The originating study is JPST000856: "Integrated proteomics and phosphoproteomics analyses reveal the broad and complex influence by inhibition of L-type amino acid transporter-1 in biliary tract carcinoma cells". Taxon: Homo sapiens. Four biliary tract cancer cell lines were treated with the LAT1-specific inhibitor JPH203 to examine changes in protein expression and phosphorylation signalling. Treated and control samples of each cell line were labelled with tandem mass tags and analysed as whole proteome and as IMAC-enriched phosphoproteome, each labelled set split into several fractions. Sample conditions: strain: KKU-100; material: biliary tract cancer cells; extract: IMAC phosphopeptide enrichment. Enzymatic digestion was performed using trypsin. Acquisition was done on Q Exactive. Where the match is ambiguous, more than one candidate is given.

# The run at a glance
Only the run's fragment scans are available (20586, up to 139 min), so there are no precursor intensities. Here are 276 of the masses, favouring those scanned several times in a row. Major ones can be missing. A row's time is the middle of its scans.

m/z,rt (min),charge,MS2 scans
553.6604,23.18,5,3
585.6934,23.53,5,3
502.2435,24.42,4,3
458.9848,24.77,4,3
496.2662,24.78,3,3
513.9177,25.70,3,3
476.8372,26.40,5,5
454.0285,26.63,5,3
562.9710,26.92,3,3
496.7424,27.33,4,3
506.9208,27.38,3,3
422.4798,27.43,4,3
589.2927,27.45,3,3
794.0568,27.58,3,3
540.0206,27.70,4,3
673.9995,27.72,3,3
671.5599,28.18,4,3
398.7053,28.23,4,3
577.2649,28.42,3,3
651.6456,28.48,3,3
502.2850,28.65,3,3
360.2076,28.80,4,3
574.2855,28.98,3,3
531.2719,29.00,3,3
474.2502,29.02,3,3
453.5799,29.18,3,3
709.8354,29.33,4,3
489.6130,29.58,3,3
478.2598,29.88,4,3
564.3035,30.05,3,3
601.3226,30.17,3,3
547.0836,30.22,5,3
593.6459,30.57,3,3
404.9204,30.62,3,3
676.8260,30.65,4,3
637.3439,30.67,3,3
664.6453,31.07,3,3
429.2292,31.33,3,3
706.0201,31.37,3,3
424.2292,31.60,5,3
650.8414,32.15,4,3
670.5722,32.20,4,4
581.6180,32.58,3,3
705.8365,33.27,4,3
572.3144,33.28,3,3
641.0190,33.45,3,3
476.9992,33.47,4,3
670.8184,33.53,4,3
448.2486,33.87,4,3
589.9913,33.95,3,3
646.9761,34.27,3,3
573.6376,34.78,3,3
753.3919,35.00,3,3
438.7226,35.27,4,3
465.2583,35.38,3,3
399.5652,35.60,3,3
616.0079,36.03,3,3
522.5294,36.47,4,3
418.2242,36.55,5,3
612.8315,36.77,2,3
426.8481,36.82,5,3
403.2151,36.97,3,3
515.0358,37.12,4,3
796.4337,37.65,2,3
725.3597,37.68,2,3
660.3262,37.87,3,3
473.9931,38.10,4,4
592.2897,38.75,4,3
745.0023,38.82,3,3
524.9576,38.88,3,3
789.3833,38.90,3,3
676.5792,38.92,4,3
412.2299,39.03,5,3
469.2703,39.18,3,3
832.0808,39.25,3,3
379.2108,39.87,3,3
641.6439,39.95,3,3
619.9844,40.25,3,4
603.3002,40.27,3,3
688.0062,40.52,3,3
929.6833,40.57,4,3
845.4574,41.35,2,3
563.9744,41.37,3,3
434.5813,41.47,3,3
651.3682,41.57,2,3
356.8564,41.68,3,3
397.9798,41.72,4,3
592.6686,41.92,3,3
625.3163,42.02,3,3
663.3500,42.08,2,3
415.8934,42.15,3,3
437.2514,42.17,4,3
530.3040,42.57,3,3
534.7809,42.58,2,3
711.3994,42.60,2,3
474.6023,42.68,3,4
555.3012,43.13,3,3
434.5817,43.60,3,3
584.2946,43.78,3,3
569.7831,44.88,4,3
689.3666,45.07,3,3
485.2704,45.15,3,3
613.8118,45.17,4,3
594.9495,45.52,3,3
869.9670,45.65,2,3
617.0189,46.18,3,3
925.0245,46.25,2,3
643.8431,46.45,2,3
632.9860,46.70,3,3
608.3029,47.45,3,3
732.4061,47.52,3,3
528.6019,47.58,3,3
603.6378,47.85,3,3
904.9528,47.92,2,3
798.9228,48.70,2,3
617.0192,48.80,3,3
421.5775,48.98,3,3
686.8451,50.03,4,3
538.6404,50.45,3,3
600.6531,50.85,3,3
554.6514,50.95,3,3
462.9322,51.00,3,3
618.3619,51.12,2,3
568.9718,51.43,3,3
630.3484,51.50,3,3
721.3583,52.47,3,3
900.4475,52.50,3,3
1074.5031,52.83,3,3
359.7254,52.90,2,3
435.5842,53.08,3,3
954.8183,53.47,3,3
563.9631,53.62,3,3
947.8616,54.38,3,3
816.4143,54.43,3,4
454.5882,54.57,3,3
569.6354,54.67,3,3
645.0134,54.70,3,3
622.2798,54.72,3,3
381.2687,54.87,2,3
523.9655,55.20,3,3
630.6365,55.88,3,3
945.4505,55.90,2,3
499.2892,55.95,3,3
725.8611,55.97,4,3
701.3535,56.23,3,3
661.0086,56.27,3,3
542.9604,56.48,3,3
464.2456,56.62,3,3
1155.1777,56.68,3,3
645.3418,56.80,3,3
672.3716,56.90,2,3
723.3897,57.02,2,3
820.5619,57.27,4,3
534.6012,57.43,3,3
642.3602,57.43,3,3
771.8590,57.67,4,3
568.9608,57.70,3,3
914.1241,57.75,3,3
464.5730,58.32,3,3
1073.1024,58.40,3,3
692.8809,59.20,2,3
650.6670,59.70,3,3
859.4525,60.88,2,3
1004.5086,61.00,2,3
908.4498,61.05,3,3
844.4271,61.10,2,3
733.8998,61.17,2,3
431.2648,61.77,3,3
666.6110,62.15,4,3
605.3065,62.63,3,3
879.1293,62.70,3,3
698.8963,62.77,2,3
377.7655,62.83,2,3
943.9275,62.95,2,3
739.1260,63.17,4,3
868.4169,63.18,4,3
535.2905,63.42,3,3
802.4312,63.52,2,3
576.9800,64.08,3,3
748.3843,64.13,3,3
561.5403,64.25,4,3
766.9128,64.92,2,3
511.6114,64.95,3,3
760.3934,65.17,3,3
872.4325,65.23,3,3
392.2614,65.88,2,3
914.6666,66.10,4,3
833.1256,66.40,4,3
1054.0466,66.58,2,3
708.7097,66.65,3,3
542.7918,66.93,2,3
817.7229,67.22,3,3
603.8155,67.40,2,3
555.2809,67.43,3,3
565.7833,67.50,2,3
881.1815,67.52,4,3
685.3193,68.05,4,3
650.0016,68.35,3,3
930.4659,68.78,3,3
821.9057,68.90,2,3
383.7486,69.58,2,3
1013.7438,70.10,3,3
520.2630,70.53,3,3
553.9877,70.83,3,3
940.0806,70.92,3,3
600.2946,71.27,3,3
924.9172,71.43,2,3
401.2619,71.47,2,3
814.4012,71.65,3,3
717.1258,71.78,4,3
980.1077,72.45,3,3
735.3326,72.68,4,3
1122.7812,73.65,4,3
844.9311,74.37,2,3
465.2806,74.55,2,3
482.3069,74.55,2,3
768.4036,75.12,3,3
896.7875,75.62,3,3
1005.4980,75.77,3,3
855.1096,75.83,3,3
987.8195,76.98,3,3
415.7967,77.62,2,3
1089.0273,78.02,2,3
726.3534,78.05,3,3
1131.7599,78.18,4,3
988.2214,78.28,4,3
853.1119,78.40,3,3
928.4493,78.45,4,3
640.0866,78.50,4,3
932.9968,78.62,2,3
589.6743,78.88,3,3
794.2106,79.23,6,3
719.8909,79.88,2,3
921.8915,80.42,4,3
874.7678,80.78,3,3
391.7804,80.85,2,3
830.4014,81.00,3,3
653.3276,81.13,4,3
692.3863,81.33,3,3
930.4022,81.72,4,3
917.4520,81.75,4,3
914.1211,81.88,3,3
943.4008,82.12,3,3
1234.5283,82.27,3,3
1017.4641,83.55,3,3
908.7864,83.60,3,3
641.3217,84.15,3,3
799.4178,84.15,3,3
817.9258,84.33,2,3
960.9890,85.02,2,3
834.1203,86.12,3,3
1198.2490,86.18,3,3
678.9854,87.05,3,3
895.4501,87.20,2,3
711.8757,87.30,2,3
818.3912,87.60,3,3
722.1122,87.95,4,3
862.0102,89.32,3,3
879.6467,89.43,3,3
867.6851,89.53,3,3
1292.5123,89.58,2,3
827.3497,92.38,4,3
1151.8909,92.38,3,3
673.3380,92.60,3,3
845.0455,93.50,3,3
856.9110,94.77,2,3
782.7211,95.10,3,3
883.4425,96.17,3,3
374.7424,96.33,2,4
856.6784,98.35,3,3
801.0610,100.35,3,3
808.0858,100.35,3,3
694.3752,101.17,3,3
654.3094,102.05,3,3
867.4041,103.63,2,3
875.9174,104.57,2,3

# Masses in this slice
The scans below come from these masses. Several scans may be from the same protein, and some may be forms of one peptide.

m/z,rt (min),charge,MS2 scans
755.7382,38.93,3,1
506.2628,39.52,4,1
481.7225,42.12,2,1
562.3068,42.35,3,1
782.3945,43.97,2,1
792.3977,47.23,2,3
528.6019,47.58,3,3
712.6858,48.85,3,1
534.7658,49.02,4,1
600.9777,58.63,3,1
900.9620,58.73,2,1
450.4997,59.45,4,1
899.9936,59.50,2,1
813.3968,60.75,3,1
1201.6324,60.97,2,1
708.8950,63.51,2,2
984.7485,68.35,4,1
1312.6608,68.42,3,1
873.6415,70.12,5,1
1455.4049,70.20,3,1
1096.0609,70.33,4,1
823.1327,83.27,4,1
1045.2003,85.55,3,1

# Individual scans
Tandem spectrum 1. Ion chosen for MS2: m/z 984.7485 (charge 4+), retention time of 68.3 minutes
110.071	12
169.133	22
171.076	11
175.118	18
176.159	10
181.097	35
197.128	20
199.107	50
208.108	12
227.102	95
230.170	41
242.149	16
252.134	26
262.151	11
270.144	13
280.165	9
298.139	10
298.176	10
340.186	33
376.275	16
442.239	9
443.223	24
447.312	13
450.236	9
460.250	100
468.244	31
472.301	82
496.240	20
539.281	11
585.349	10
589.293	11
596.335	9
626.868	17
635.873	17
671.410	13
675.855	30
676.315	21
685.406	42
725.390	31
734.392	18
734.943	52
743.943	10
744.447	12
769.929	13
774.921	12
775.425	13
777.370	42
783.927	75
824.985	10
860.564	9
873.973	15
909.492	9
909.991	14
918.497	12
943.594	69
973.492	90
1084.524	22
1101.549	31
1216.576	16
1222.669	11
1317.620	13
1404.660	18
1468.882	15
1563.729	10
Peak labels: y1 = 175.12, y2 = 262.15, y4 = 460.25, y5 = 589.29, y7 = 777.37, y9 = 973.49, y10 = 1101.55, y11 = 1216.58, y12 = 1317.62, y13 = 1404.66, b4 = 860.56, b9 2+ = 734.39, b10 2+ = 783.93, b13 2+ = 918.50, y4-H2O = 442.24, y4-NH3 = 443.22, y10-NH3 = 1084.52, b5-H3PO4 = 943.59, b5-H3PO4 2+ = 472.30, b7-H3PO4 2+ = 585.35, b8-H3PO4 2+ = 635.87, b8-H2O 2+ = 675.86, b9-H3PO4 2+ = 685.41, b9-H2O 2+ = 725.39, b10-H3PO4 = 1468.88, b10-H3PO4 2+ = 734.94, b10-H2O 2+ = 774.92, b12-H2O 2+ = 873.97, b13-H2O 2+ = 909.49, b13-NH3 2+ = 909.99, int(VP-CO) = 169.13, int(PT-H2O) = 181.10, int(VP) = 197.13, int(PT) = 199.11, int(PE) = 227.10, int(LQ) = 242.15, int(PTA-H2O) = 252.13, int(PTA) = 270.14, int(VPT-H2O) = 280.17, int(APE) = 298.14, int(VPT) = 298.18, int(PEL) = 340.19, int(PELQ) = 468.24, int(PTAPE) = 496.24, int(K(+229.16)T(+79.97)) = 539.28, whole tag = 230.17, b10-H2O 2+ iso1 = 775.43
Sequence: (+229.16)-SSVK(+229.16)T(+79.97)PETVVPTAPELQASASTDQPVTSEPTSR (0.90)
From: Mediator of DNA damage checkpoint protein 1 (MDC1, Q14676)

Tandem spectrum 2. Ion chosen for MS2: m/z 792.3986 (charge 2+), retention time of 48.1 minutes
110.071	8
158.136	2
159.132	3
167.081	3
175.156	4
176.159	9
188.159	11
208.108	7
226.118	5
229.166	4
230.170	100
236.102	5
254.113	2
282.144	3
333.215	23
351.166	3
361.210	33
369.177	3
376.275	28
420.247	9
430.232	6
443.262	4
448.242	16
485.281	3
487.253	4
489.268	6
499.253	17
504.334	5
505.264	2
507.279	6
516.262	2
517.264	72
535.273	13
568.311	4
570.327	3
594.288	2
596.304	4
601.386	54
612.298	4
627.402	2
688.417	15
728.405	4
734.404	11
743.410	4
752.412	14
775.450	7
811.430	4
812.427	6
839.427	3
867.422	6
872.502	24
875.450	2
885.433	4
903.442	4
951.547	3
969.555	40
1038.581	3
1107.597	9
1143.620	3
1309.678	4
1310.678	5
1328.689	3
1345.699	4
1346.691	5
Peak labels: y1 = 376.28, y2 = 504.33, y3 = 601.39, y4 = 688.42, y5 = 775.45, y6 = 872.50, y7 = 969.56, y7 2+ = 485.28, y9 2+ = 612.30, b1 = 361.21, b2 = 448.24, y7-H2O = 951.55, y8-H3PO4 = 1038.58, b2-H2O = 430.23, b3-H3PO4 = 517.26, b7-H3PO4 = 885.43, a1 = 333.22, a2 = 420.25, parent-H3PO4 2+ = 743.41, int(PQ) = 226.12, int(PPS) = 282.14, int(PPSS) = 369.18, int(PPSSPQ) = 594.29, whole tag = 230.17
Sequence: (+229.16)-MSS(+79.97)PPSSPQK(+229.16) (0.99)
From: Fibronectin type-III domain-containing protein 3A (FNDC3A, Q9Y2H6)

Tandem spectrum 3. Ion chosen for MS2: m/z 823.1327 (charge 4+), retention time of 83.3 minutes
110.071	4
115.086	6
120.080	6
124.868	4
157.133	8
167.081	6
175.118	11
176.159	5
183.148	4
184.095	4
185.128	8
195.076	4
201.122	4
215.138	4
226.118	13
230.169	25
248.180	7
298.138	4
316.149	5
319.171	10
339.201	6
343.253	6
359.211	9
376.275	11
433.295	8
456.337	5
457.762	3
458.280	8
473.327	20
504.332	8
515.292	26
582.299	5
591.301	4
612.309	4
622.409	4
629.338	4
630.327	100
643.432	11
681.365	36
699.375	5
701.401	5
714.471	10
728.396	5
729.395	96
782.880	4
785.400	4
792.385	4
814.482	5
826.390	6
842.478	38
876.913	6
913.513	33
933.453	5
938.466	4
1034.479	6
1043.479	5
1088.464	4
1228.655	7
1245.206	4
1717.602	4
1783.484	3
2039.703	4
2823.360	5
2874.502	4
Peak labels: y1 = 175.12, y3 = 319.17, b1 = 359.21, b2 = 458.28, b4 = 630.33, b5 = 729.40, b6 = 842.48, b7 = 913.51, b10 = 1228.66, y7-H3PO4 = 681.37, y9-H3PO4 = 938.47, y11-H3PO4 2+ = 591.30, a5 = 701.40, a6 = 814.48, int(IA-CO) = 157.13, int(IA) = 185.13, int(LS) = 201.12, int(IT) = 215.14, int(LSD-H2O) = 298.14, int(LSD) = 316.15, whole tag = 230.17
Sequence: (+229.16)-EVGDVIALSDITS(+79.97)SGAADRSQEPS(+79.97)PVGSR (0.30); alternatively (+229.16)-EVGDVIALSDITSS(+79.97)GAADRSQEPS(+79.97)PVGSR (0.25); alternatively (+229.16)-EVGDVIALSDIT(+79.97)SSGAADRSQEPS(+79.97)PVGSR (0.20)
Too few site-determining ions to place the modification firmly.
From: Protein Aster-A (GRAMD1A, Q96CP6), if the peptide is right

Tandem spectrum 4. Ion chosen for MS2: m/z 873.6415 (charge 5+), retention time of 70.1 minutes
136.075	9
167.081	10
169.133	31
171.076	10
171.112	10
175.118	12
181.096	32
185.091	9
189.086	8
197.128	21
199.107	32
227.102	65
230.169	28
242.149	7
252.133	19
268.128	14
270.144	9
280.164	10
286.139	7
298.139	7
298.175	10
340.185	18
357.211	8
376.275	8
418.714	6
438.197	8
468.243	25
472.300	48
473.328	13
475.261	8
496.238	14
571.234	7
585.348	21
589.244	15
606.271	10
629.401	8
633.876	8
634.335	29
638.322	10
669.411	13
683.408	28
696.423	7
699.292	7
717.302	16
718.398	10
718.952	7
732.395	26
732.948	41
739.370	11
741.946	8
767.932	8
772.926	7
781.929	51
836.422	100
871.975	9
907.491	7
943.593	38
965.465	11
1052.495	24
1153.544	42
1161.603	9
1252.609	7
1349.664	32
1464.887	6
Peak labels: y1 = 175.12, y4 = 475.26, y5 = 638.32, y6 = 739.37, y7 = 836.42, y7 2+ = 418.71, y8 = 965.47, y9 = 1052.50, y10 = 1153.54, y11 = 1252.61, y12 = 1349.66, b7 2+ = 634.34, b9 2+ = 732.40, b10 2+ = 781.93, b5-H3PO4 = 943.59, b5-H3PO4 2+ = 472.30, b7-H3PO4 2+ = 585.35, b8-H3PO4 2+ = 633.88, b9-H3PO4 2+ = 683.41, b10-H3PO4 = 1464.89, b10-H3PO4 2+ = 732.95, b10-H2O 2+ = 772.93, b12-H2O 2+ = 871.98, b13-H2O 2+ = 907.49, int(PS-H2O) = 167.08, int(PV-CO) = 169.13, int(ST-H2O) = 171.08, int(PT-CO) = 171.11, int(PT-H2O) = 181.10, int(PS) = 185.09, int(ST) = 189.09, int(PV) = 197.13, int(PT) = 199.11, int(PE) = 227.10, int(LQ) = 242.15, int(PTA-H2O) = 252.13, int(PST-H2O) = 268.13, int(PTA) = 270.14, int(VPT-H2O) = 280.16, int(PST) = 286.14, int(APE) = 298.14, int(VPT) = 298.18, int(PEL) = 340.19, int(PELQ) = 468.24, int(PTAPE) = 496.24, int(PSTSTD) = 589.24, Y immonium = 136.08, whole tag = 230.17
Sequence: (+229.16)-SSVK(+229.16)T(+79.97)PEPVVPTAPELQPSTSTDQPVTSEPTYQATR (0.65); alternatively (+229.16)-S(+79.97)SVK(+229.16)TPEPVVPTAPELQPSTSTDQPVTSEPTYQATR (0.15); alternatively (+229.16)-SS(+79.97)VK(+229.16)TPEPVVPTAPELQPSTSTDQPVTSEPTYQATR (0.10)
Too few site-determining ions to place the modification firmly.
From: Mediator of DNA damage checkpoint protein 1 (MDC1, Q14676)

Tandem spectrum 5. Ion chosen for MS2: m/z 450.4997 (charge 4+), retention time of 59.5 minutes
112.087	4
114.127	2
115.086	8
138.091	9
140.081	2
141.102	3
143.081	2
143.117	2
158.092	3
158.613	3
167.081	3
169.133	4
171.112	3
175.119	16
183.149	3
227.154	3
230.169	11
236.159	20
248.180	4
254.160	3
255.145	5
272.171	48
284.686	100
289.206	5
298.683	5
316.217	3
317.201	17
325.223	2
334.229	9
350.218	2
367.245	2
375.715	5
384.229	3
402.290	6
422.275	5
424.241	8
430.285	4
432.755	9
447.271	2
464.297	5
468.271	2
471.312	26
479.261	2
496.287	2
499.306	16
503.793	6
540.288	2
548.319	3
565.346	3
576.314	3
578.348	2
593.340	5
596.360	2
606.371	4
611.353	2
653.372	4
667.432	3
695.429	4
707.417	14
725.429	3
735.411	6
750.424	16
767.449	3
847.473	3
Peak labels: y1 = 175.12, y2 = 272.17, y6 = 767.45, y6 2+ = 384.23, y7 2+ = 432.76, y8 2+ = 468.27, y9 2+ = 503.79, b1 = 317.20, b2 = 430.29, y1-NH3 = 158.09, y2-H2O = 254.16, y2-NH3 = 255.15, y4-NH3 = 540.29, y5-NH3 = 653.37, y6-NH3 = 750.42, y6-NH3 2+ = 375.72, y7-NH3 = 847.47, y7-NH3 2+ = 424.24, y11-NH3 2+ = 593.34, b3-H3PO4 = 499.31, b4-H3PO4 = 596.36, b5-H3PO4 = 695.43, a1 = 289.21, a2 = 402.29, int(PLR) = 367.25, int(PPLR) = 464.30, int(PLRE) = 496.29, R-NH3 immonium = 112.09, whole tag = 230.17
Sequence: (+229.16)-SLS(+79.97)PVAAPPLREPR (0.99)
From: Putative RNA-binding protein 15B (RBM15B, Q8NDT2)

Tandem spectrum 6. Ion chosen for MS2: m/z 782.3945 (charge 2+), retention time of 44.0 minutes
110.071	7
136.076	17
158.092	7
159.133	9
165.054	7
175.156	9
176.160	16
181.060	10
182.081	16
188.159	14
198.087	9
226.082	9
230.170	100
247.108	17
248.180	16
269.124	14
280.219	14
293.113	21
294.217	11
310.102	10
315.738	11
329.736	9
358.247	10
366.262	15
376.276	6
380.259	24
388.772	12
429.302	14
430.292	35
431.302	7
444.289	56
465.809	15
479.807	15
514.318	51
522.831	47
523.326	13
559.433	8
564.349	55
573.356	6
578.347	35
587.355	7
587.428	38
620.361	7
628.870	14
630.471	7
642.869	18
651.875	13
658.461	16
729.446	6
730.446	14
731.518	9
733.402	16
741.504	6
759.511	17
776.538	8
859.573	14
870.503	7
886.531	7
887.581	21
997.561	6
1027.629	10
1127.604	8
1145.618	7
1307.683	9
Peak labels: y1 = 182.08, b1 = 587.43, b2 = 658.46, b3 = 759.51, b4 2+ = 444.29, b5 2+ = 479.81, y2-H2O = 293.11, b3-H2O = 741.50, b6-H3PO4 = 1027.63, b6-H3PO4 2+ = 514.32, b7-H3PO4 2+ = 578.35, b8-H3PO4 2+ = 642.87, a1 = 559.43, a2 = 630.47, a3 = 731.52, parent-H3PO4 2+ = 733.40, Y immonium = 136.08, whole tag = 230.17
Sequence: (+229.16)-K(+229.16)ATQAS(+79.97)QEY (0.99)
From: Histone H2AX (H2AX, P16104)

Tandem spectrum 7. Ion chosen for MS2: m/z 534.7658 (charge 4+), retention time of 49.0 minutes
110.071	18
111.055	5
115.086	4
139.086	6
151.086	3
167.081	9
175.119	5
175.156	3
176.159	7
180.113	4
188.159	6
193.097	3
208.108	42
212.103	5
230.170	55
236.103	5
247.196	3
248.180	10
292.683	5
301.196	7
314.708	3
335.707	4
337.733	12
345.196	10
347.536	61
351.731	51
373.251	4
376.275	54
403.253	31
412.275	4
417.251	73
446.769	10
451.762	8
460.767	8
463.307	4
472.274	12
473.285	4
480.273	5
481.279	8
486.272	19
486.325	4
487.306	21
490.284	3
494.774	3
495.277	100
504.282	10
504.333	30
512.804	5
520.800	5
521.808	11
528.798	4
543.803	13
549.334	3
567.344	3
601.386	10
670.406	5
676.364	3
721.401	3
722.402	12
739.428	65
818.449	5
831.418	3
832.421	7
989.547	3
Relative to scan 2, the neutral mass is about 552.25 Da heavier. Shared peaks include scan 2's y1, y2 and y3.
Peak labels: y1 = 376.28, y2 = 504.33, y3 = 601.39, y3 2+ = 301.20, b1 = 345.20, b2 2+ = 351.73, b3 2+ = 417.25, b4 2+ = 460.77, y2-H2O = 486.33, y2-NH3 = 487.31, y3-NH3 2+ = 292.68, y4-H3PO4 = 670.41, y4-H3PO4 2+ = 335.71, b4-H2O 2+ = 451.76, b5-H3PO4 = 989.55, b5-H3PO4 2+ = 495.28, b6-H3PO4 2+ = 543.80, whole tag = 230.17
Sequence: (+229.16)-DK(+229.16)MSS(+79.97)PPSS(+79.97)PQK(+229.16) (0.75); alternatively (+229.16)-DK(+229.16)MS(+79.97)SPPSS(+79.97)PQK(+229.16) (0.20)
Too few site-determining ions to place the modification firmly.
From: Fibronectin type-III domain-containing protein 3A (FNDC3A, Q9Y2H6)

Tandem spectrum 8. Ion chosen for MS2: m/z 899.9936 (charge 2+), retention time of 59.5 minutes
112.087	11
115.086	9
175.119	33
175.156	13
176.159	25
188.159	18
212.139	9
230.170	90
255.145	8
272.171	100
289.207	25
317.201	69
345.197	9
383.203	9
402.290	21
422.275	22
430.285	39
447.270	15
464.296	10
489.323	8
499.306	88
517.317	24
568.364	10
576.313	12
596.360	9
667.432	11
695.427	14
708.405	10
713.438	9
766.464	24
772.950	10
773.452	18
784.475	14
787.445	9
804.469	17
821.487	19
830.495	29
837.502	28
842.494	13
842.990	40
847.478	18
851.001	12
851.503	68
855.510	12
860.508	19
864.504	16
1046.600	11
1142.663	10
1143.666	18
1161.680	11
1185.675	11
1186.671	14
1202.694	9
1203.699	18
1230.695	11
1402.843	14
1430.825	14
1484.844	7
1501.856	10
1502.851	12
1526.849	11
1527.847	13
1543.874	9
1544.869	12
The same neutral mass as scan 5, at another charge and at about the same time. Recurring here: that scan's b1, b2, y1 and y2.
Peak labels: y1 = 175.12, y2 = 272.17, y7 = 864.50, y11 = 1202.69, b1 = 317.20, b2 = 430.29, y2-NH3 = 255.15, y3-H2O = 383.20, y7-NH3 = 847.48, y11-NH3 = 1185.68, b3-H3PO4 = 499.31, b4-H3PO4 = 596.36, b5-H3PO4 = 695.43, b6-H3PO4 = 766.46, b7-H3PO4 = 837.50, a1 = 289.21, a2 = 402.29, parent-H3PO4 2+ = 851.00, int(PPLR) = 464.30, R-NH3 immonium = 112.09, whole tag = 230.17, y11-NH3 iso1 = 1186.67
Sequence: (+229.16)-SLS(+79.97)PVAAPPLREPR (0.99)
From: Putative RNA-binding protein 15B (RBM15B, Q8NDT2)

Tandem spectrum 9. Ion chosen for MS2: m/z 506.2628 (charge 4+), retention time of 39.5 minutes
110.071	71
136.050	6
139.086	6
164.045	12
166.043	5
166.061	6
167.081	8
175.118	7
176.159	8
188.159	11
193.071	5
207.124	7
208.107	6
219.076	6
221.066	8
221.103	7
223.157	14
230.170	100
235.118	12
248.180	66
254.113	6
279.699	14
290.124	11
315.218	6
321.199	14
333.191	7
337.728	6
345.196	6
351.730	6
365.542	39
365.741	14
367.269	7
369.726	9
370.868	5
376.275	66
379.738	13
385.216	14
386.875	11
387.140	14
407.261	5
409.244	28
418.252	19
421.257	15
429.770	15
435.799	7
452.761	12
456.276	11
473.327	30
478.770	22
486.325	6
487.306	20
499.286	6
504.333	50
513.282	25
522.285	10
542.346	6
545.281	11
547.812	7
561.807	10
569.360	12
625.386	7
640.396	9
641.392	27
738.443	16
Peak labels: y1 = 376.28, y2 = 504.33, y3 = 641.39, y3 2+ = 321.20, y4 = 738.44, y4 2+ = 369.73, y5 2+ = 418.25, b5 2+ = 379.74, y2-H2O = 486.33, y2-NH3 = 487.31, y6-H3PO4 2+ = 452.76, b2-NH3 = 456.28, b3-NH3 = 569.36, b4-NH3 = 640.40, b8-H3PO4 2+ = 545.28, H immonium = 110.07, whole tag = 230.17
Sequence: (+229.16)-RSLATM(+15.99)DS(+79.97)PPHQK(+229.16) (0.98)
From: Mediator of DNA damage checkpoint protein 1 (MDC1, Q14676)

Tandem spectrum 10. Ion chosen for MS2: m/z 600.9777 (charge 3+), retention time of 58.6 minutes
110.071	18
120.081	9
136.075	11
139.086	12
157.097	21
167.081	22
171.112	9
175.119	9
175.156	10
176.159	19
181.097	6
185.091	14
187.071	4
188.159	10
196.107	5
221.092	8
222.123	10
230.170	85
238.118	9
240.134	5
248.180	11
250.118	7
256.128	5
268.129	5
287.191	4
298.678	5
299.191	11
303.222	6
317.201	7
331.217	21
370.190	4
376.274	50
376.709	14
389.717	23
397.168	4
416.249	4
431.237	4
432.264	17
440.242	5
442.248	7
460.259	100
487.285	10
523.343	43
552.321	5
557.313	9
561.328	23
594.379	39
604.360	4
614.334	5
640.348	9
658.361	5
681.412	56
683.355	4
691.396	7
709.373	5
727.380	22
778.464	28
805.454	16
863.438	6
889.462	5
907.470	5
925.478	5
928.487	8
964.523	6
Peak labels: y1 = 376.27, y2 = 523.34, y3 = 594.38, y4 = 681.41, y5 = 778.46, b1 = 331.22, b2 = 460.26, b3 = 557.31, b4 = 658.36, b2-H2O = 442.25, b4-H2O = 640.35, b5-H3PO4 = 727.38, b7-H3PO4 = 925.48, a1 = 303.22, a2 = 432.26, int(PS-CO) = 157.10, int(PS-H2O) = 167.08, int(PS) = 185.09, int(PSA-H2O) = 238.12, int(PSA) = 256.13, F immonium = 120.08, whole tag = 230.17
Sequence: (+229.16)-TEPTS(+79.97)PTPSAFK(+229.16) (0.85); alternatively (+229.16)-TEPTSPT(+79.97)PSAFK(+229.16) (0.15)
Too few site-determining ions to place the modification firmly.
From: Proline and serine-rich protein 1 (PROSER1, Q86XN7)

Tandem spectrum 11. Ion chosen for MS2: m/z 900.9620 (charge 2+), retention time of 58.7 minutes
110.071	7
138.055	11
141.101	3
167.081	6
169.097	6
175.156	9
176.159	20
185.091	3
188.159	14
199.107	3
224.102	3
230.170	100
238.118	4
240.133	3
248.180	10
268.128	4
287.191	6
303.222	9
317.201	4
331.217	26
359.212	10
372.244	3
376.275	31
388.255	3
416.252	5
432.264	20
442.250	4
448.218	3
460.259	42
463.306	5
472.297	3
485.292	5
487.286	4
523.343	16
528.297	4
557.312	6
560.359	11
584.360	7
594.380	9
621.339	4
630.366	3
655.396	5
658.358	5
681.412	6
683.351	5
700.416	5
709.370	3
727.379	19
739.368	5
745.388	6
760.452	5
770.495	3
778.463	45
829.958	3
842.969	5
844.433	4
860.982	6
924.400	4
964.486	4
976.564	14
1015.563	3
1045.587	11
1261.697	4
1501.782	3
Same neutral mass as scan 10, at another charge and at about the same time. Recurring here: that scan's b2, b3, b4, y1, y2, y3, y4 and y5.
Peak labels: y1 = 376.28, y2 = 523.34, y3 = 594.38, y4 = 681.41, y5 = 778.46, y7 = 976.56, b1 = 331.22, b2 = 460.26, b3 = 557.31, b4 = 658.36, y5-H2O = 760.45, y8-H3PO4 = 1045.59, b2-H2O = 442.25, b5-H3PO4 = 727.38, a1 = 303.22, a2 = 432.26, a4 = 630.37, int(PS-H2O) = 167.08, int(PS) = 185.09, int(PT) = 199.11, whole tag = 230.17
Sequence: (+229.16)-TEPTS(+79.97)PTPSAFK(+229.16) (0.95); alternatively (+229.16)-TEPTSPT(+79.97)PSAFK(+229.16) (0.05)
Too few site-determining ions to place the modification firmly.
From: Proline and serine-rich protein 1 (PROSER1, Q86XN7)

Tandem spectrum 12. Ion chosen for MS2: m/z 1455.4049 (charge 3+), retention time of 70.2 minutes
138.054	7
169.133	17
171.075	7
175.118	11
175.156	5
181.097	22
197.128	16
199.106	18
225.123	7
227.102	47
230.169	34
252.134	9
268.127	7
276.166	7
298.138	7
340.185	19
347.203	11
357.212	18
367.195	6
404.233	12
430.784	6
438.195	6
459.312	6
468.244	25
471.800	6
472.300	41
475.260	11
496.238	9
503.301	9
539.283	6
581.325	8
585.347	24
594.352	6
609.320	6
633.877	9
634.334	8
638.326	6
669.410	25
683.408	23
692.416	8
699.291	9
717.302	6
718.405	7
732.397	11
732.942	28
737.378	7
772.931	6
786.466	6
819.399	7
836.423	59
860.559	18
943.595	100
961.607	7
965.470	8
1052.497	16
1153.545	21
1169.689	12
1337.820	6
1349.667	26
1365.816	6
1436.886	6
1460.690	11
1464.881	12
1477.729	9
Peak labels: y1 = 175.12, y2 = 276.17, y3 = 347.20, y4 = 475.26, y5 = 638.33, y7 = 836.42, y8 = 965.47, y9 = 1052.50, y10 = 1153.55, y12 = 1349.67, y13 = 1477.73, b2 = 404.23, b3 = 503.30, b4 = 860.56, b4 2+ = 430.78, b7 2+ = 634.33, b9 2+ = 732.40, y7-NH3 = 819.40, y13-NH3 = 1460.69, b5-H3PO4 = 943.60, b5-H3PO4 2+ = 472.30, b7-H3PO4 = 1169.69, b7-H3PO4 2+ = 585.35, b8-H3PO4 2+ = 633.88, b9-H3PO4 = 1365.82, b9-H3PO4 2+ = 683.41, b10-H3PO4 = 1464.88, b10-H3PO4 2+ = 732.94, b10-H2O 2+ = 772.93, int(PV-CO) = 169.13, int(PT-H2O) = 181.10, int(PV) = 197.13, int(PT) = 199.11, int(PE) = 227.10, int(APE) = 298.14, int(PEL) = 340.19, int(PTAP) = 367.20, int(PELQ) = 468.24, int(PTAPE) = 496.24, int(PTAPEL) = 609.32, whole tag = 230.17
Sequence: (+229.16)-SSVK(+229.16)T(+79.97)PEPVVPTAPELQPSTSTDQPVTSEPTYQATR (0.99)
From: Mediator of DNA damage checkpoint protein 1 (MDC1, Q14676)

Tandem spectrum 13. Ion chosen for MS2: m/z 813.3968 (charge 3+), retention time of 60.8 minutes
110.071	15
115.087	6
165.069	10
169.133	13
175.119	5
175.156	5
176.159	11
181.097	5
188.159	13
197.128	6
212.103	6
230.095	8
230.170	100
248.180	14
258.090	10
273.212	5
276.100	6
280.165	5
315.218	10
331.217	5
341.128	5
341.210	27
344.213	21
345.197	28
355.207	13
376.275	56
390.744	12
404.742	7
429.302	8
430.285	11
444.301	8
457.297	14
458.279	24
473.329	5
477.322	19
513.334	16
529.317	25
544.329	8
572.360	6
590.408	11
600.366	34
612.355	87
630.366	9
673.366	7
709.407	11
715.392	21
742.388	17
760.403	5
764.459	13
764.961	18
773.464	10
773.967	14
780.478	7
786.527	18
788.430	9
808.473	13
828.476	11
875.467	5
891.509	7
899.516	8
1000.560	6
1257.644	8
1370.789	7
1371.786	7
Peak labels: y1 = 376.28, y2 = 513.33, y3 = 600.37, y4 = 715.39, y5 = 828.48, y6 = 899.52, y7 = 1000.56, y9 = 1257.64, b1 = 345.20, b2 = 458.28, b3 = 529.32, b4-H3PO4 = 612.36, b5-H3PO4 = 709.41, b6-H3PO4 = 808.47, a2 = 430.29, int(PV-CO) = 169.13, int(PV) = 197.13, int(PC(+57.02)-CO) = 230.10, int(PC(+57.02)) = 258.09, int(M(+15.99)Q) = 276.10, H immonium = 110.07, whole tag = 230.17
Sequence: (+229.16)-DLAT(+79.97)PVM(+15.99)QPC(+57.02)TALDSHK(+229.16) (0.99)
From: Gamma-taxilin (TXLNG, Q9NUQ3)

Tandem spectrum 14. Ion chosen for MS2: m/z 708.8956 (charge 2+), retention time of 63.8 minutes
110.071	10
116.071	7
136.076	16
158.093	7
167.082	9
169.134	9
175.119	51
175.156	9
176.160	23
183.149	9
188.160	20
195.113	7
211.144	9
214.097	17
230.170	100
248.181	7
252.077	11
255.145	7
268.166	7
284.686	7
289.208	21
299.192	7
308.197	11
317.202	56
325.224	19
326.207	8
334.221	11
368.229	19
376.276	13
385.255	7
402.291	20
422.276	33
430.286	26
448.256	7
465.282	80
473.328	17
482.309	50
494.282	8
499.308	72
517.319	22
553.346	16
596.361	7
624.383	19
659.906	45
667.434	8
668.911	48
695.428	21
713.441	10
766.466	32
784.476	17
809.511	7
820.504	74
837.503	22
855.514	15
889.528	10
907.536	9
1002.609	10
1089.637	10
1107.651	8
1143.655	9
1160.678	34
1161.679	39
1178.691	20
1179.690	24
Against scan 5, the neutral mass is about 382.19 Da lighter. Recurring here: that scan's b1, b2 and y1. Shifted by that mass: that scan's y6 to 385.26 (y3 here).
Peak labels: y1 = 175.12, y3 = 385.26, y4 = 482.31, y5 = 553.35, y6 = 624.38, y8 = 820.50, b1 = 317.20, b2 = 430.29, y1-NH3 = 158.09, y3-NH3 = 368.23, y4-NH3 = 465.28, y9-H3PO4 = 889.53, y10-H3PO4 = 1002.61, b3-H3PO4 = 499.31, b4-H3PO4 = 596.36, b5-H3PO4 = 695.43, b6-H3PO4 = 766.47, b7-H3PO4 = 837.50, a1 = 289.21, a2 = 402.29, parent-H3PO4 2+ = 659.91, int(PL-CO) = 183.15, int(PP) = 195.11, int(PL) = 211.14, int(PVA) = 268.17, int(PPL) = 308.20, whole tag = 230.17
Sequence: (+229.16)-SLS(+79.97)PVAAPPLR (0.99)
From: Putative RNA-binding protein 15B (RBM15B, Q8NDT2)

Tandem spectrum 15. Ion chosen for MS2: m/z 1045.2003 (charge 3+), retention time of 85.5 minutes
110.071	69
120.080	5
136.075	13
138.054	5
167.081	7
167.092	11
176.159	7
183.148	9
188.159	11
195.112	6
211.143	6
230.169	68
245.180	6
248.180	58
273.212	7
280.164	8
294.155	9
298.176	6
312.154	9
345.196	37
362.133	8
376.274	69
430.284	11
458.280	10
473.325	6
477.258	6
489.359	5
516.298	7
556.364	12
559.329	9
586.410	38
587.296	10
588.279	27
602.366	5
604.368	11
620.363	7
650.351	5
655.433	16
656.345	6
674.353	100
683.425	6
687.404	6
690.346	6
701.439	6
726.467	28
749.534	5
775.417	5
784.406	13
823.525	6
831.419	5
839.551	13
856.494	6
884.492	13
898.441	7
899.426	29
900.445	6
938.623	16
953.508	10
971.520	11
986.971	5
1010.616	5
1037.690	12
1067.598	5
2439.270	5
Peak labels: y1 = 376.27, y2 = 489.36, y2 2+ = 245.18, y3 = 586.41, b1 = 345.20, b2 = 458.28, b3 = 559.33, b4 = 674.35, b6 = 884.49, b7 = 971.52, y4-H3PO4 = 655.43, y5-H3PO4 = 726.47, y6-H3PO4 = 839.55, y7-H3PO4 = 938.62, y8-H3PO4 = 1037.69, b4-H2O = 656.35, b7-H2O = 953.51, a2 = 430.28, a6 = 856.49, int(PL-CO) = 183.15, int(PL) = 211.14, int(PLS-H2O) = 280.16, int(GHV) = 294.16, int(PLS) = 298.18, H immonium = 110.07, whole tag = 230.17
Sequence: (+229.16)-DITDPLSLNTC(+57.02)TDEGHVVLAS(+79.97)PLK(+229.16) (0.99)
From: 7SK snRNA methylphosphate capping enzyme (MEPCE, Q7L2J0)

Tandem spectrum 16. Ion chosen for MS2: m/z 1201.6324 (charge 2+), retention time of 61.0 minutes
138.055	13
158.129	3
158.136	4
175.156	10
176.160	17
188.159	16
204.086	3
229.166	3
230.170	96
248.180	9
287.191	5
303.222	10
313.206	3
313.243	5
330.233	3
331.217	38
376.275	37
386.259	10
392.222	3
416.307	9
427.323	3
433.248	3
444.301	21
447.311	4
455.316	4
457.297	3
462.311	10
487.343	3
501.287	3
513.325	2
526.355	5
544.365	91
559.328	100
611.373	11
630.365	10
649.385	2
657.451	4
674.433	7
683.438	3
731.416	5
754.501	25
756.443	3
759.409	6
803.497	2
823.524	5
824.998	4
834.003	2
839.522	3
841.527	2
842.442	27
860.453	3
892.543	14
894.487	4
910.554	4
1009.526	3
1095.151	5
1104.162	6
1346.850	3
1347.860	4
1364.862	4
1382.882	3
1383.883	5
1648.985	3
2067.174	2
Peak labels: y1 = 376.28, y2 = 447.31, y3 = 544.37, y4 = 657.45, y5 = 754.50, y6 = 841.53, b1 = 331.22, b2 = 444.30, b3 = 559.33, b4 = 630.37, b5 = 759.41, y3-H2O = 526.36, y6-H2O = 823.52, y7-H3PO4 = 910.55, y9-H3PO4 = 1364.86, b6-H3PO4 = 842.44, a1 = 303.22, a2 = 416.31, a5 = 731.42, int(PK(+229.16)-CO) = 427.32, int(PK(+229.16)) = 455.32, whole tag = 230.17
Sequence: (+229.16)-TLN(+0.98)AET(+79.97)PK(+229.16)S(+79.97)SPLPAK(+229.16) (0.90)
From: 7SK snRNA methylphosphate capping enzyme (MEPCE, Q7L2J0)

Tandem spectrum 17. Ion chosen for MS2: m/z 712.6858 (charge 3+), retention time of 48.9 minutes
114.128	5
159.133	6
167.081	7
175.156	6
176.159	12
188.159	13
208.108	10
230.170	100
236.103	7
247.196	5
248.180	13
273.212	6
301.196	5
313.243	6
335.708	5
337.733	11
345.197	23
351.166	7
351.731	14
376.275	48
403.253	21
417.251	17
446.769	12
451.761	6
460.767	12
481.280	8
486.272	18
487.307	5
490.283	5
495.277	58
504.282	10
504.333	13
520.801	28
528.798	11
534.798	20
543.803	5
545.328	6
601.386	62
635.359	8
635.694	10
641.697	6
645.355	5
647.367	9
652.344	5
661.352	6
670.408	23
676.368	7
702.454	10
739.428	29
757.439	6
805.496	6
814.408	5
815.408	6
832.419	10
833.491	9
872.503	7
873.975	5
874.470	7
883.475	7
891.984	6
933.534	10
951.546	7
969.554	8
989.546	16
Relative to scan 2, this peptide measures about 552.25 Da heavier. The peaks in common include scan 2's y1, y2 and y3.
Peak labels: y1 = 376.28, y2 = 504.33, y3 = 601.39, y3 2+ = 301.20, b1 = 345.20, b2 = 702.45, b2 2+ = 351.73, b3 = 833.49, b3 2+ = 417.25, b4 2+ = 460.77, y2-NH3 = 487.31, y4-H3PO4 = 670.41, y4-H3PO4 2+ = 335.71, y5-H3PO4 = 757.44, y7-H3PO4 = 951.55, b4-H2O 2+ = 451.76, b5-H3PO4 = 989.55, b5-H3PO4 2+ = 495.28, b6-H3PO4 2+ = 543.80, a3 = 805.50, whole tag = 230.17
Sequence: (+229.16)-DK(+229.16)MSS(+79.97)PPSS(+79.97)PQK(+229.16) (0.75); alternatively (+229.16)-DK(+229.16)MS(+79.97)SPPSS(+79.97)PQK(+229.16) (0.20)
Too few site-determining ions to place the modification firmly.
From: Fibronectin type-III domain-containing protein 3A (FNDC3A, Q9Y2H6)

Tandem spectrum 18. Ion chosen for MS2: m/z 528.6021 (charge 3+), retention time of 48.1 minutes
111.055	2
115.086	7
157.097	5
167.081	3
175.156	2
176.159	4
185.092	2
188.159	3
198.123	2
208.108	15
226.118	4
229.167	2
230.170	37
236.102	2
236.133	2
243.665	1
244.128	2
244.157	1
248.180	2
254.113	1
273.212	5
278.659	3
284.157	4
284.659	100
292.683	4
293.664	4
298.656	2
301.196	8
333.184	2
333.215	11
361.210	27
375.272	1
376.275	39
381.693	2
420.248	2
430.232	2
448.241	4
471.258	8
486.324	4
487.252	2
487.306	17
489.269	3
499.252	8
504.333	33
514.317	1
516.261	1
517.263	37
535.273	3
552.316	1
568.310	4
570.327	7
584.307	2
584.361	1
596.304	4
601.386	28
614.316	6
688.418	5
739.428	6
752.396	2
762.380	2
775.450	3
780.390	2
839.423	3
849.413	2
Same neutral mass as scan 2, in a different charge state and at about the same time. The peaks in common include that scan's b1, b2, y1, y2, y3, y4 and y5.
Peak labels: y1 = 376.28, y2 = 504.33, y3 = 601.39, y3 2+ = 301.20, y4 = 688.42, y5 = 775.45, b1 = 361.21, b2 = 448.24, y2-H2O = 486.32, y2-NH3 = 487.31, y2-NH3 2+ = 244.16, y3-NH3 = 584.36, y3-NH3 2+ = 292.68, b2-H2O = 430.23, b3-H3PO4 = 517.26, b4-H3PO4 = 614.32, a1 = 333.22, a2 = 420.25, int(PS-CO) = 157.10, int(PS-H2O) = 167.08, int(PS) = 185.09, int(PQ-CO) = 198.12, int(PQ) = 226.12, whole tag = 230.17
Sequence: (+229.16)-MSS(+79.97)PPSSPQK(+229.16) (0.90); alternatively (+229.16)-MSSPPS(+79.97)SPQK(+229.16) (0.05)
Too few site-determining ions to place the modification firmly.
From: Fibronectin type-III domain-containing protein 3A (FNDC3A, Q9Y2H6)

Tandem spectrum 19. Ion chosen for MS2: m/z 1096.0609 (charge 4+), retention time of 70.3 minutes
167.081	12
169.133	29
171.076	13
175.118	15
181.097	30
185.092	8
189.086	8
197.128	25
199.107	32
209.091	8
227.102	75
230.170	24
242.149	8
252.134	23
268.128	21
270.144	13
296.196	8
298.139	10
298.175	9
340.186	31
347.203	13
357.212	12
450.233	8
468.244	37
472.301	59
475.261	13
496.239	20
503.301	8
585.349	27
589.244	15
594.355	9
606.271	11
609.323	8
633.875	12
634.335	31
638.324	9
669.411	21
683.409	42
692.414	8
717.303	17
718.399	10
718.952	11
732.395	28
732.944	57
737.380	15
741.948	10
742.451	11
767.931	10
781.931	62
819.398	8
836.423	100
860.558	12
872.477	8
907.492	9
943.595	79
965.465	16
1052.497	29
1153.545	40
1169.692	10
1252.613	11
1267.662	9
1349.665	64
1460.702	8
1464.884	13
Peak labels: y1 = 175.12, y3 = 347.20, b3 = 503.30, b4 = 860.56, b7 = 1267.66, b7 2+ = 634.34, y8-H3PO4 2+ = 450.23, b5-H3PO4 = 943.60, b5-H3PO4 2+ = 472.30, b7-H3PO4 = 1169.69, b7-H3PO4 2+ = 585.35, whole tag = 230.17
Sequence: (+229.16)-SSVK(+229.16)T(+79.97)PETVVPAAPELQPSTSTDQPVTPEPTS(+79.97)RATR selected as M+1 (0.15); alternatively (+229.16)-SSVK(+229.16)T(+79.97)PETVVPAAPELQPSTSTDQPVT(+79.97)PEPTSRATR selected as M+1 (0.10); alternatively (+229.16)-SSVK(+229.16)T(+79.97)PETVVPAAPELQPSTSTDQPVTPEPT(+79.97)SRATR selected as M+1 (0.05); alternatively (+229.16)-SSVK(+229.16)T(+79.97)PETVVPAAPELQPS(+79.97)TSTDQPVTPEPTSRATR selected as M+1 (0.05)
Too few site-determining ions to place the modification firmly.
From: Mediator of DNA damage checkpoint protein 1 (MDC1, Q14676), if the peptide is right

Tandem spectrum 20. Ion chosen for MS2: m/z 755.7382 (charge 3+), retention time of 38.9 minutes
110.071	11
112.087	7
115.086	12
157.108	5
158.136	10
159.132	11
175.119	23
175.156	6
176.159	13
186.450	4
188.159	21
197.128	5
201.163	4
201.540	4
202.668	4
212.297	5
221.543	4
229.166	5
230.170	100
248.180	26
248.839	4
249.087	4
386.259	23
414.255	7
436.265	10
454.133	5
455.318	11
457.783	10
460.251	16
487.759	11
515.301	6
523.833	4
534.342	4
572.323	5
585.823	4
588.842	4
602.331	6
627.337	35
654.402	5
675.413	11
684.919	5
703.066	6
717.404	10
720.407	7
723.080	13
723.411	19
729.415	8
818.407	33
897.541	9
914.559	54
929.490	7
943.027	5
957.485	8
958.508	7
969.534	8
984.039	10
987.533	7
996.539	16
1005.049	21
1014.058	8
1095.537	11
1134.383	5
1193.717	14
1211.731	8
Peak labels: y1 = 175.12, y4 = 460.25, y6 = 914.56, y6 2+ = 457.78, b2 = 414.26, b3 = 515.30, b4 = 602.33, b6 = 818.41, b7 2+ = 487.76, b9 2+ = 585.82, y1-H2O = 157.11, y6-NH3 = 897.54, y9-H3PO4 = 1193.72, y10-H3PO4 2+ = 675.41, b7-NH3 = 957.49, b10-H3PO4 2+ = 627.34, a2 = 386.26, parent-H3PO4 3+ = 723.08, R-NH3 immonium = 112.09, whole tag = 230.17, parent-H3PO4 3+ iso1 = 723.41
Sequence: (+229.16)-PSTSTDRPVT(+79.97)PK(+229.16)PTSR (0.99)
From: Mediator of DNA damage checkpoint protein 1 (MDC1, Q14676)

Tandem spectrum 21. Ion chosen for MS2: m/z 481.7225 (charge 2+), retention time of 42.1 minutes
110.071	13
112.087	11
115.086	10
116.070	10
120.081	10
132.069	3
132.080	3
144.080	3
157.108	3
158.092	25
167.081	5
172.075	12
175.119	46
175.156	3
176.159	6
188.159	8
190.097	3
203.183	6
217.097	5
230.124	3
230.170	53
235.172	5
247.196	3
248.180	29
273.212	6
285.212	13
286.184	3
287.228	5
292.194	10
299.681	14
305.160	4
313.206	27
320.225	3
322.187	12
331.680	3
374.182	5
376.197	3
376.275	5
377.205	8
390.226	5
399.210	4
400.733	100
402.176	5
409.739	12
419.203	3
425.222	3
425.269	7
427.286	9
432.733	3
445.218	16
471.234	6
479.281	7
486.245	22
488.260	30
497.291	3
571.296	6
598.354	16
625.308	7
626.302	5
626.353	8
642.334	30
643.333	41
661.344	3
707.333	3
Peak labels: no assignments
Sequence: not identified

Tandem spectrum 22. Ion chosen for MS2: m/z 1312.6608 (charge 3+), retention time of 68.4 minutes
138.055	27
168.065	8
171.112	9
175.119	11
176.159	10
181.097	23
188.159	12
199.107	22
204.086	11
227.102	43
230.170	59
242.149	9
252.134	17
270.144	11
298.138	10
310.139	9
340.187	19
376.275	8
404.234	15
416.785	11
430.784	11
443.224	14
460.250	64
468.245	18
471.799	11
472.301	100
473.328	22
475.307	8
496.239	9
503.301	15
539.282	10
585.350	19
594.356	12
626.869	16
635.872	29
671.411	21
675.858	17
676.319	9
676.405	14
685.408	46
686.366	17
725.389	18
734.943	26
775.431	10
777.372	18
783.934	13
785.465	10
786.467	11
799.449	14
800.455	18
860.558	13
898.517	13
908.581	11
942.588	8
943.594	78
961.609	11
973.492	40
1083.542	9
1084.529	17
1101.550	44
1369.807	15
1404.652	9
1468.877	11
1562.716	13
The same neutral mass as scan 1, in a different charge state and at about the same time. Recurring here: scan 1's b4, b10 2+, y1, y4, y7, y9, y10 and y13.
Peak labels: y1 = 175.12, y4 = 460.25, y6 = 676.32, y7 = 777.37, y9 = 973.49, y10 = 1101.55, y13 = 1404.65, y15 = 1562.72, b2 = 404.23, b3 = 503.30, b4 = 860.56, b4 2+ = 430.78, b10 2+ = 783.93, y4-NH3 = 443.22, y10-H2O = 1083.54, y10-NH3 = 1084.53, b5-H3PO4 = 943.59, b5-H3PO4 2+ = 472.30, b7-H3PO4 2+ = 585.35, b8-H3PO4 2+ = 635.87, b8-H2O 2+ = 675.86, b9-H3PO4 = 1369.81, b9-H3PO4 2+ = 685.41, b9-H2O 2+ = 725.39, b10-H3PO4 = 1468.88, b10-H3PO4 2+ = 734.94, a3 = 475.31, int(PT-CO) = 171.11, int(PT-H2O) = 181.10, int(PT) = 199.11, int(PE) = 227.10, int(LQ) = 242.15, int(PTA-H2O) = 252.13, int(PTA) = 270.14, int(APE) = 298.14, int(PEL) = 340.19, int(PELQ) = 468.25, int(PTAPE) = 496.24, int(K(+229.16)T(+79.97)) = 539.28, whole tag = 230.17
Sequence: (+229.16)-SSVK(+229.16)T(+79.97)PETVVPTAPELQASASTDQPVTSEPTSR (0.80); alternatively (+229.16)-SSVK(+229.16)TPET(+79.97)VVPTAPELQASASTDQPVTSEPTSR (0.10)
Too few site-determining ions to place the modification firmly.
From: Mediator of DNA damage checkpoint protein 1 (MDC1, Q14676)

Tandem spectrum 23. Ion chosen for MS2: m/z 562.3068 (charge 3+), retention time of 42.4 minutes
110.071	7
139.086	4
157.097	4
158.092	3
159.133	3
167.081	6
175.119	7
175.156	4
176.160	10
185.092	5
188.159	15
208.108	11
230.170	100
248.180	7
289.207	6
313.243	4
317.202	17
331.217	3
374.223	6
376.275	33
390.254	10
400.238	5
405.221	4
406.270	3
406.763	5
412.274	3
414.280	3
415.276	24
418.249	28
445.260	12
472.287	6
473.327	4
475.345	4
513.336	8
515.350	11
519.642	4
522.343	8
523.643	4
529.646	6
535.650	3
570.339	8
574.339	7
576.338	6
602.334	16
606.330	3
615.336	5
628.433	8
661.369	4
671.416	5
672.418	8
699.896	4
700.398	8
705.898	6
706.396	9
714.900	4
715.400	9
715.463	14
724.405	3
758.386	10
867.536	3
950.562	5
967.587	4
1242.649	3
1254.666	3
Peak labels: y1 = 376.28, y5 2+ = 415.28, b1 = 317.20, b2 = 418.25, b4 = 602.33, y2-NH3 = 515.35, y3-NH3 = 628.43, y4-NH3 = 715.46, y5-H2O 2+ = 406.27, y5-NH3 2+ = 406.76, b2-H2O = 400.24, b6-H3PO4 = 758.39, b10-H3PO4 2+ = 606.33, a1 = 289.21, a2 = 390.25, a4 = 574.34, parent-H3PO4 3+ = 529.65, whole tag = 230.17
Sequence: (+229.16)-STPSSS(+79.97)PSLRK(+229.16) (0.80); alternatively (+229.16)-STPSS(+79.97)SPSLRK(+229.16) (0.15)
Too few site-determining ions to place the modification firmly.
From: Protein Aster-A (GRAMD1A, Q96CP6)

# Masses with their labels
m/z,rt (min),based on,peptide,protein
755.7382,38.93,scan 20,(+229.16)-PSTSTDRPVT(+79.97)PK(+229.16)PTSR,MDC1
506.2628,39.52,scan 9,(+229.16)-RSLATM(+15.99)DS(+79.97)PPHQK(+229.16),MDC1
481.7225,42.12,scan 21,unassigned,-
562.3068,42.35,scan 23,(+229.16)-STPSSS(+79.97)PSLRK(+229.16) (site uncertain),GRAMD1A
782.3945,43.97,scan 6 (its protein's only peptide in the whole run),(+229.16)-K(+229.16)ATQAS(+79.97)QEY,H2AX (rests on one peptide)
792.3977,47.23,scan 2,(+229.16)-MSS(+79.97)PPSSPQK(+229.16),FNDC3A
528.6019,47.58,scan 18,(+229.16)-MSS(+79.97)PPSSPQK(+229.16) (site uncertain),FNDC3A
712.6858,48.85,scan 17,(+229.16)-DK(+229.16)MSS(+79.97)PPSS(+79.97)PQK(+229.16) (site uncertain),FNDC3A
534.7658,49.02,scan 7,(+229.16)-DK(+229.16)MSS(+79.97)PPSS(+79.97)PQK(+229.16) (site uncertain),FNDC3A
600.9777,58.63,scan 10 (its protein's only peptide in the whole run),(+229.16)-TEPTS(+79.97)PTPSAFK(+229.16) (site uncertain),PROSER1 (rests on one peptide)
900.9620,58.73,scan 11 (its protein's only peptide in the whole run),(+229.16)-TEPTS(+79.97)PTPSAFK(+229.16) (site uncertain),PROSER1 (rests on one peptide)
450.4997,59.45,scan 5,(+229.16)-SLS(+79.97)PVAAPPLREPR,RBM15B
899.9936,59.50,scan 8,(+229.16)-SLS(+79.97)PVAAPPLREPR,RBM15B
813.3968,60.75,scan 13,(+229.16)-DLAT(+79.97)PVM(+15.99)QPC(+57.02)TALDSHK(+229.16),TXLNG
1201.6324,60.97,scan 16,(+229.16)-TLN(+0.98)AET(+79.97)PK(+229.16)S(+79.97)SPLPAK(+229.16),MEPCE
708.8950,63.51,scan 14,(+229.16)-SLS(+79.97)PVAAPPLR,RBM15B
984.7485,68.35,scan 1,(+229.16)-SSVK(+229.16)T(+79.97)PETVVPTAPELQASASTDQPVTSEPTSR,MDC1
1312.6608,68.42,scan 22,(+229.16)-SSVK(+229.16)T(+79.97)PETVVPTAPELQASASTDQPVTSEPTSR (site uncertain),MDC1
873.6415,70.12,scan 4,(+229.16)-SSVK(+229.16)T(+79.97)PEPVVPTAPELQPSTSTDQPVTSEPTYQATR (site uncertain),MDC1
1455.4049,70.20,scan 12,(+229.16)-SSVK(+229.16)T(+79.97)PEPVVPTAPELQPSTSTDQPVTSEPTYQATR,MDC1
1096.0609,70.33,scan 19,(+229.16)-SSVK(+229.16)T(+79.97)PETVVPAAPELQPSTSTDQPVTPEPTS(+79.97)RATR selected as M+1 (only a guess),"MDC1, if the peptide is right"
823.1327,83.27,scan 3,(+229.16)-EVGDVIALSDITS(+79.97)SGAADRSQEPS(+79.97)PVGSR (only a guess),"GRAMD1A, if the peptide is right"
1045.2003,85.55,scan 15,(+229.16)-DITDPLSLNTC(+57.02)TDEGHVVLAS(+79.97)PLK(+229.16),MEPCE

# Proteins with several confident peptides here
- Scans 1, 4, 9, 12, 20 and 22: 4 peptides of Mediator of DNA damage checkpoint protein 1 (MDC1, Q14676). These scans cover residues 1235-1270, 1293-1308, 1481-1513 and 1813-1825 of its 2089 residues. Scan 19 may belong here too.
- Scans 2, 7, 17 and 18: 2 peptides of Fibronectin type-III domain-containing protein 3A (FNDC3A, Q9Y2H6). These scans cover residues 199-210 of its 1198 residues.
- Scans 5, 8 and 14: 2 peptides of Putative RNA-binding protein 15B (RBM15B, Q8NDT2). These scans cover residues 265-278 of its 890 residues.
- Scans 15 and 16: 2 peptides of 7SK snRNA methylphosphate capping enzyme (MEPCE, Q7L2J0). These scans cover residues 208-222 and 234-257 of its 689 residues.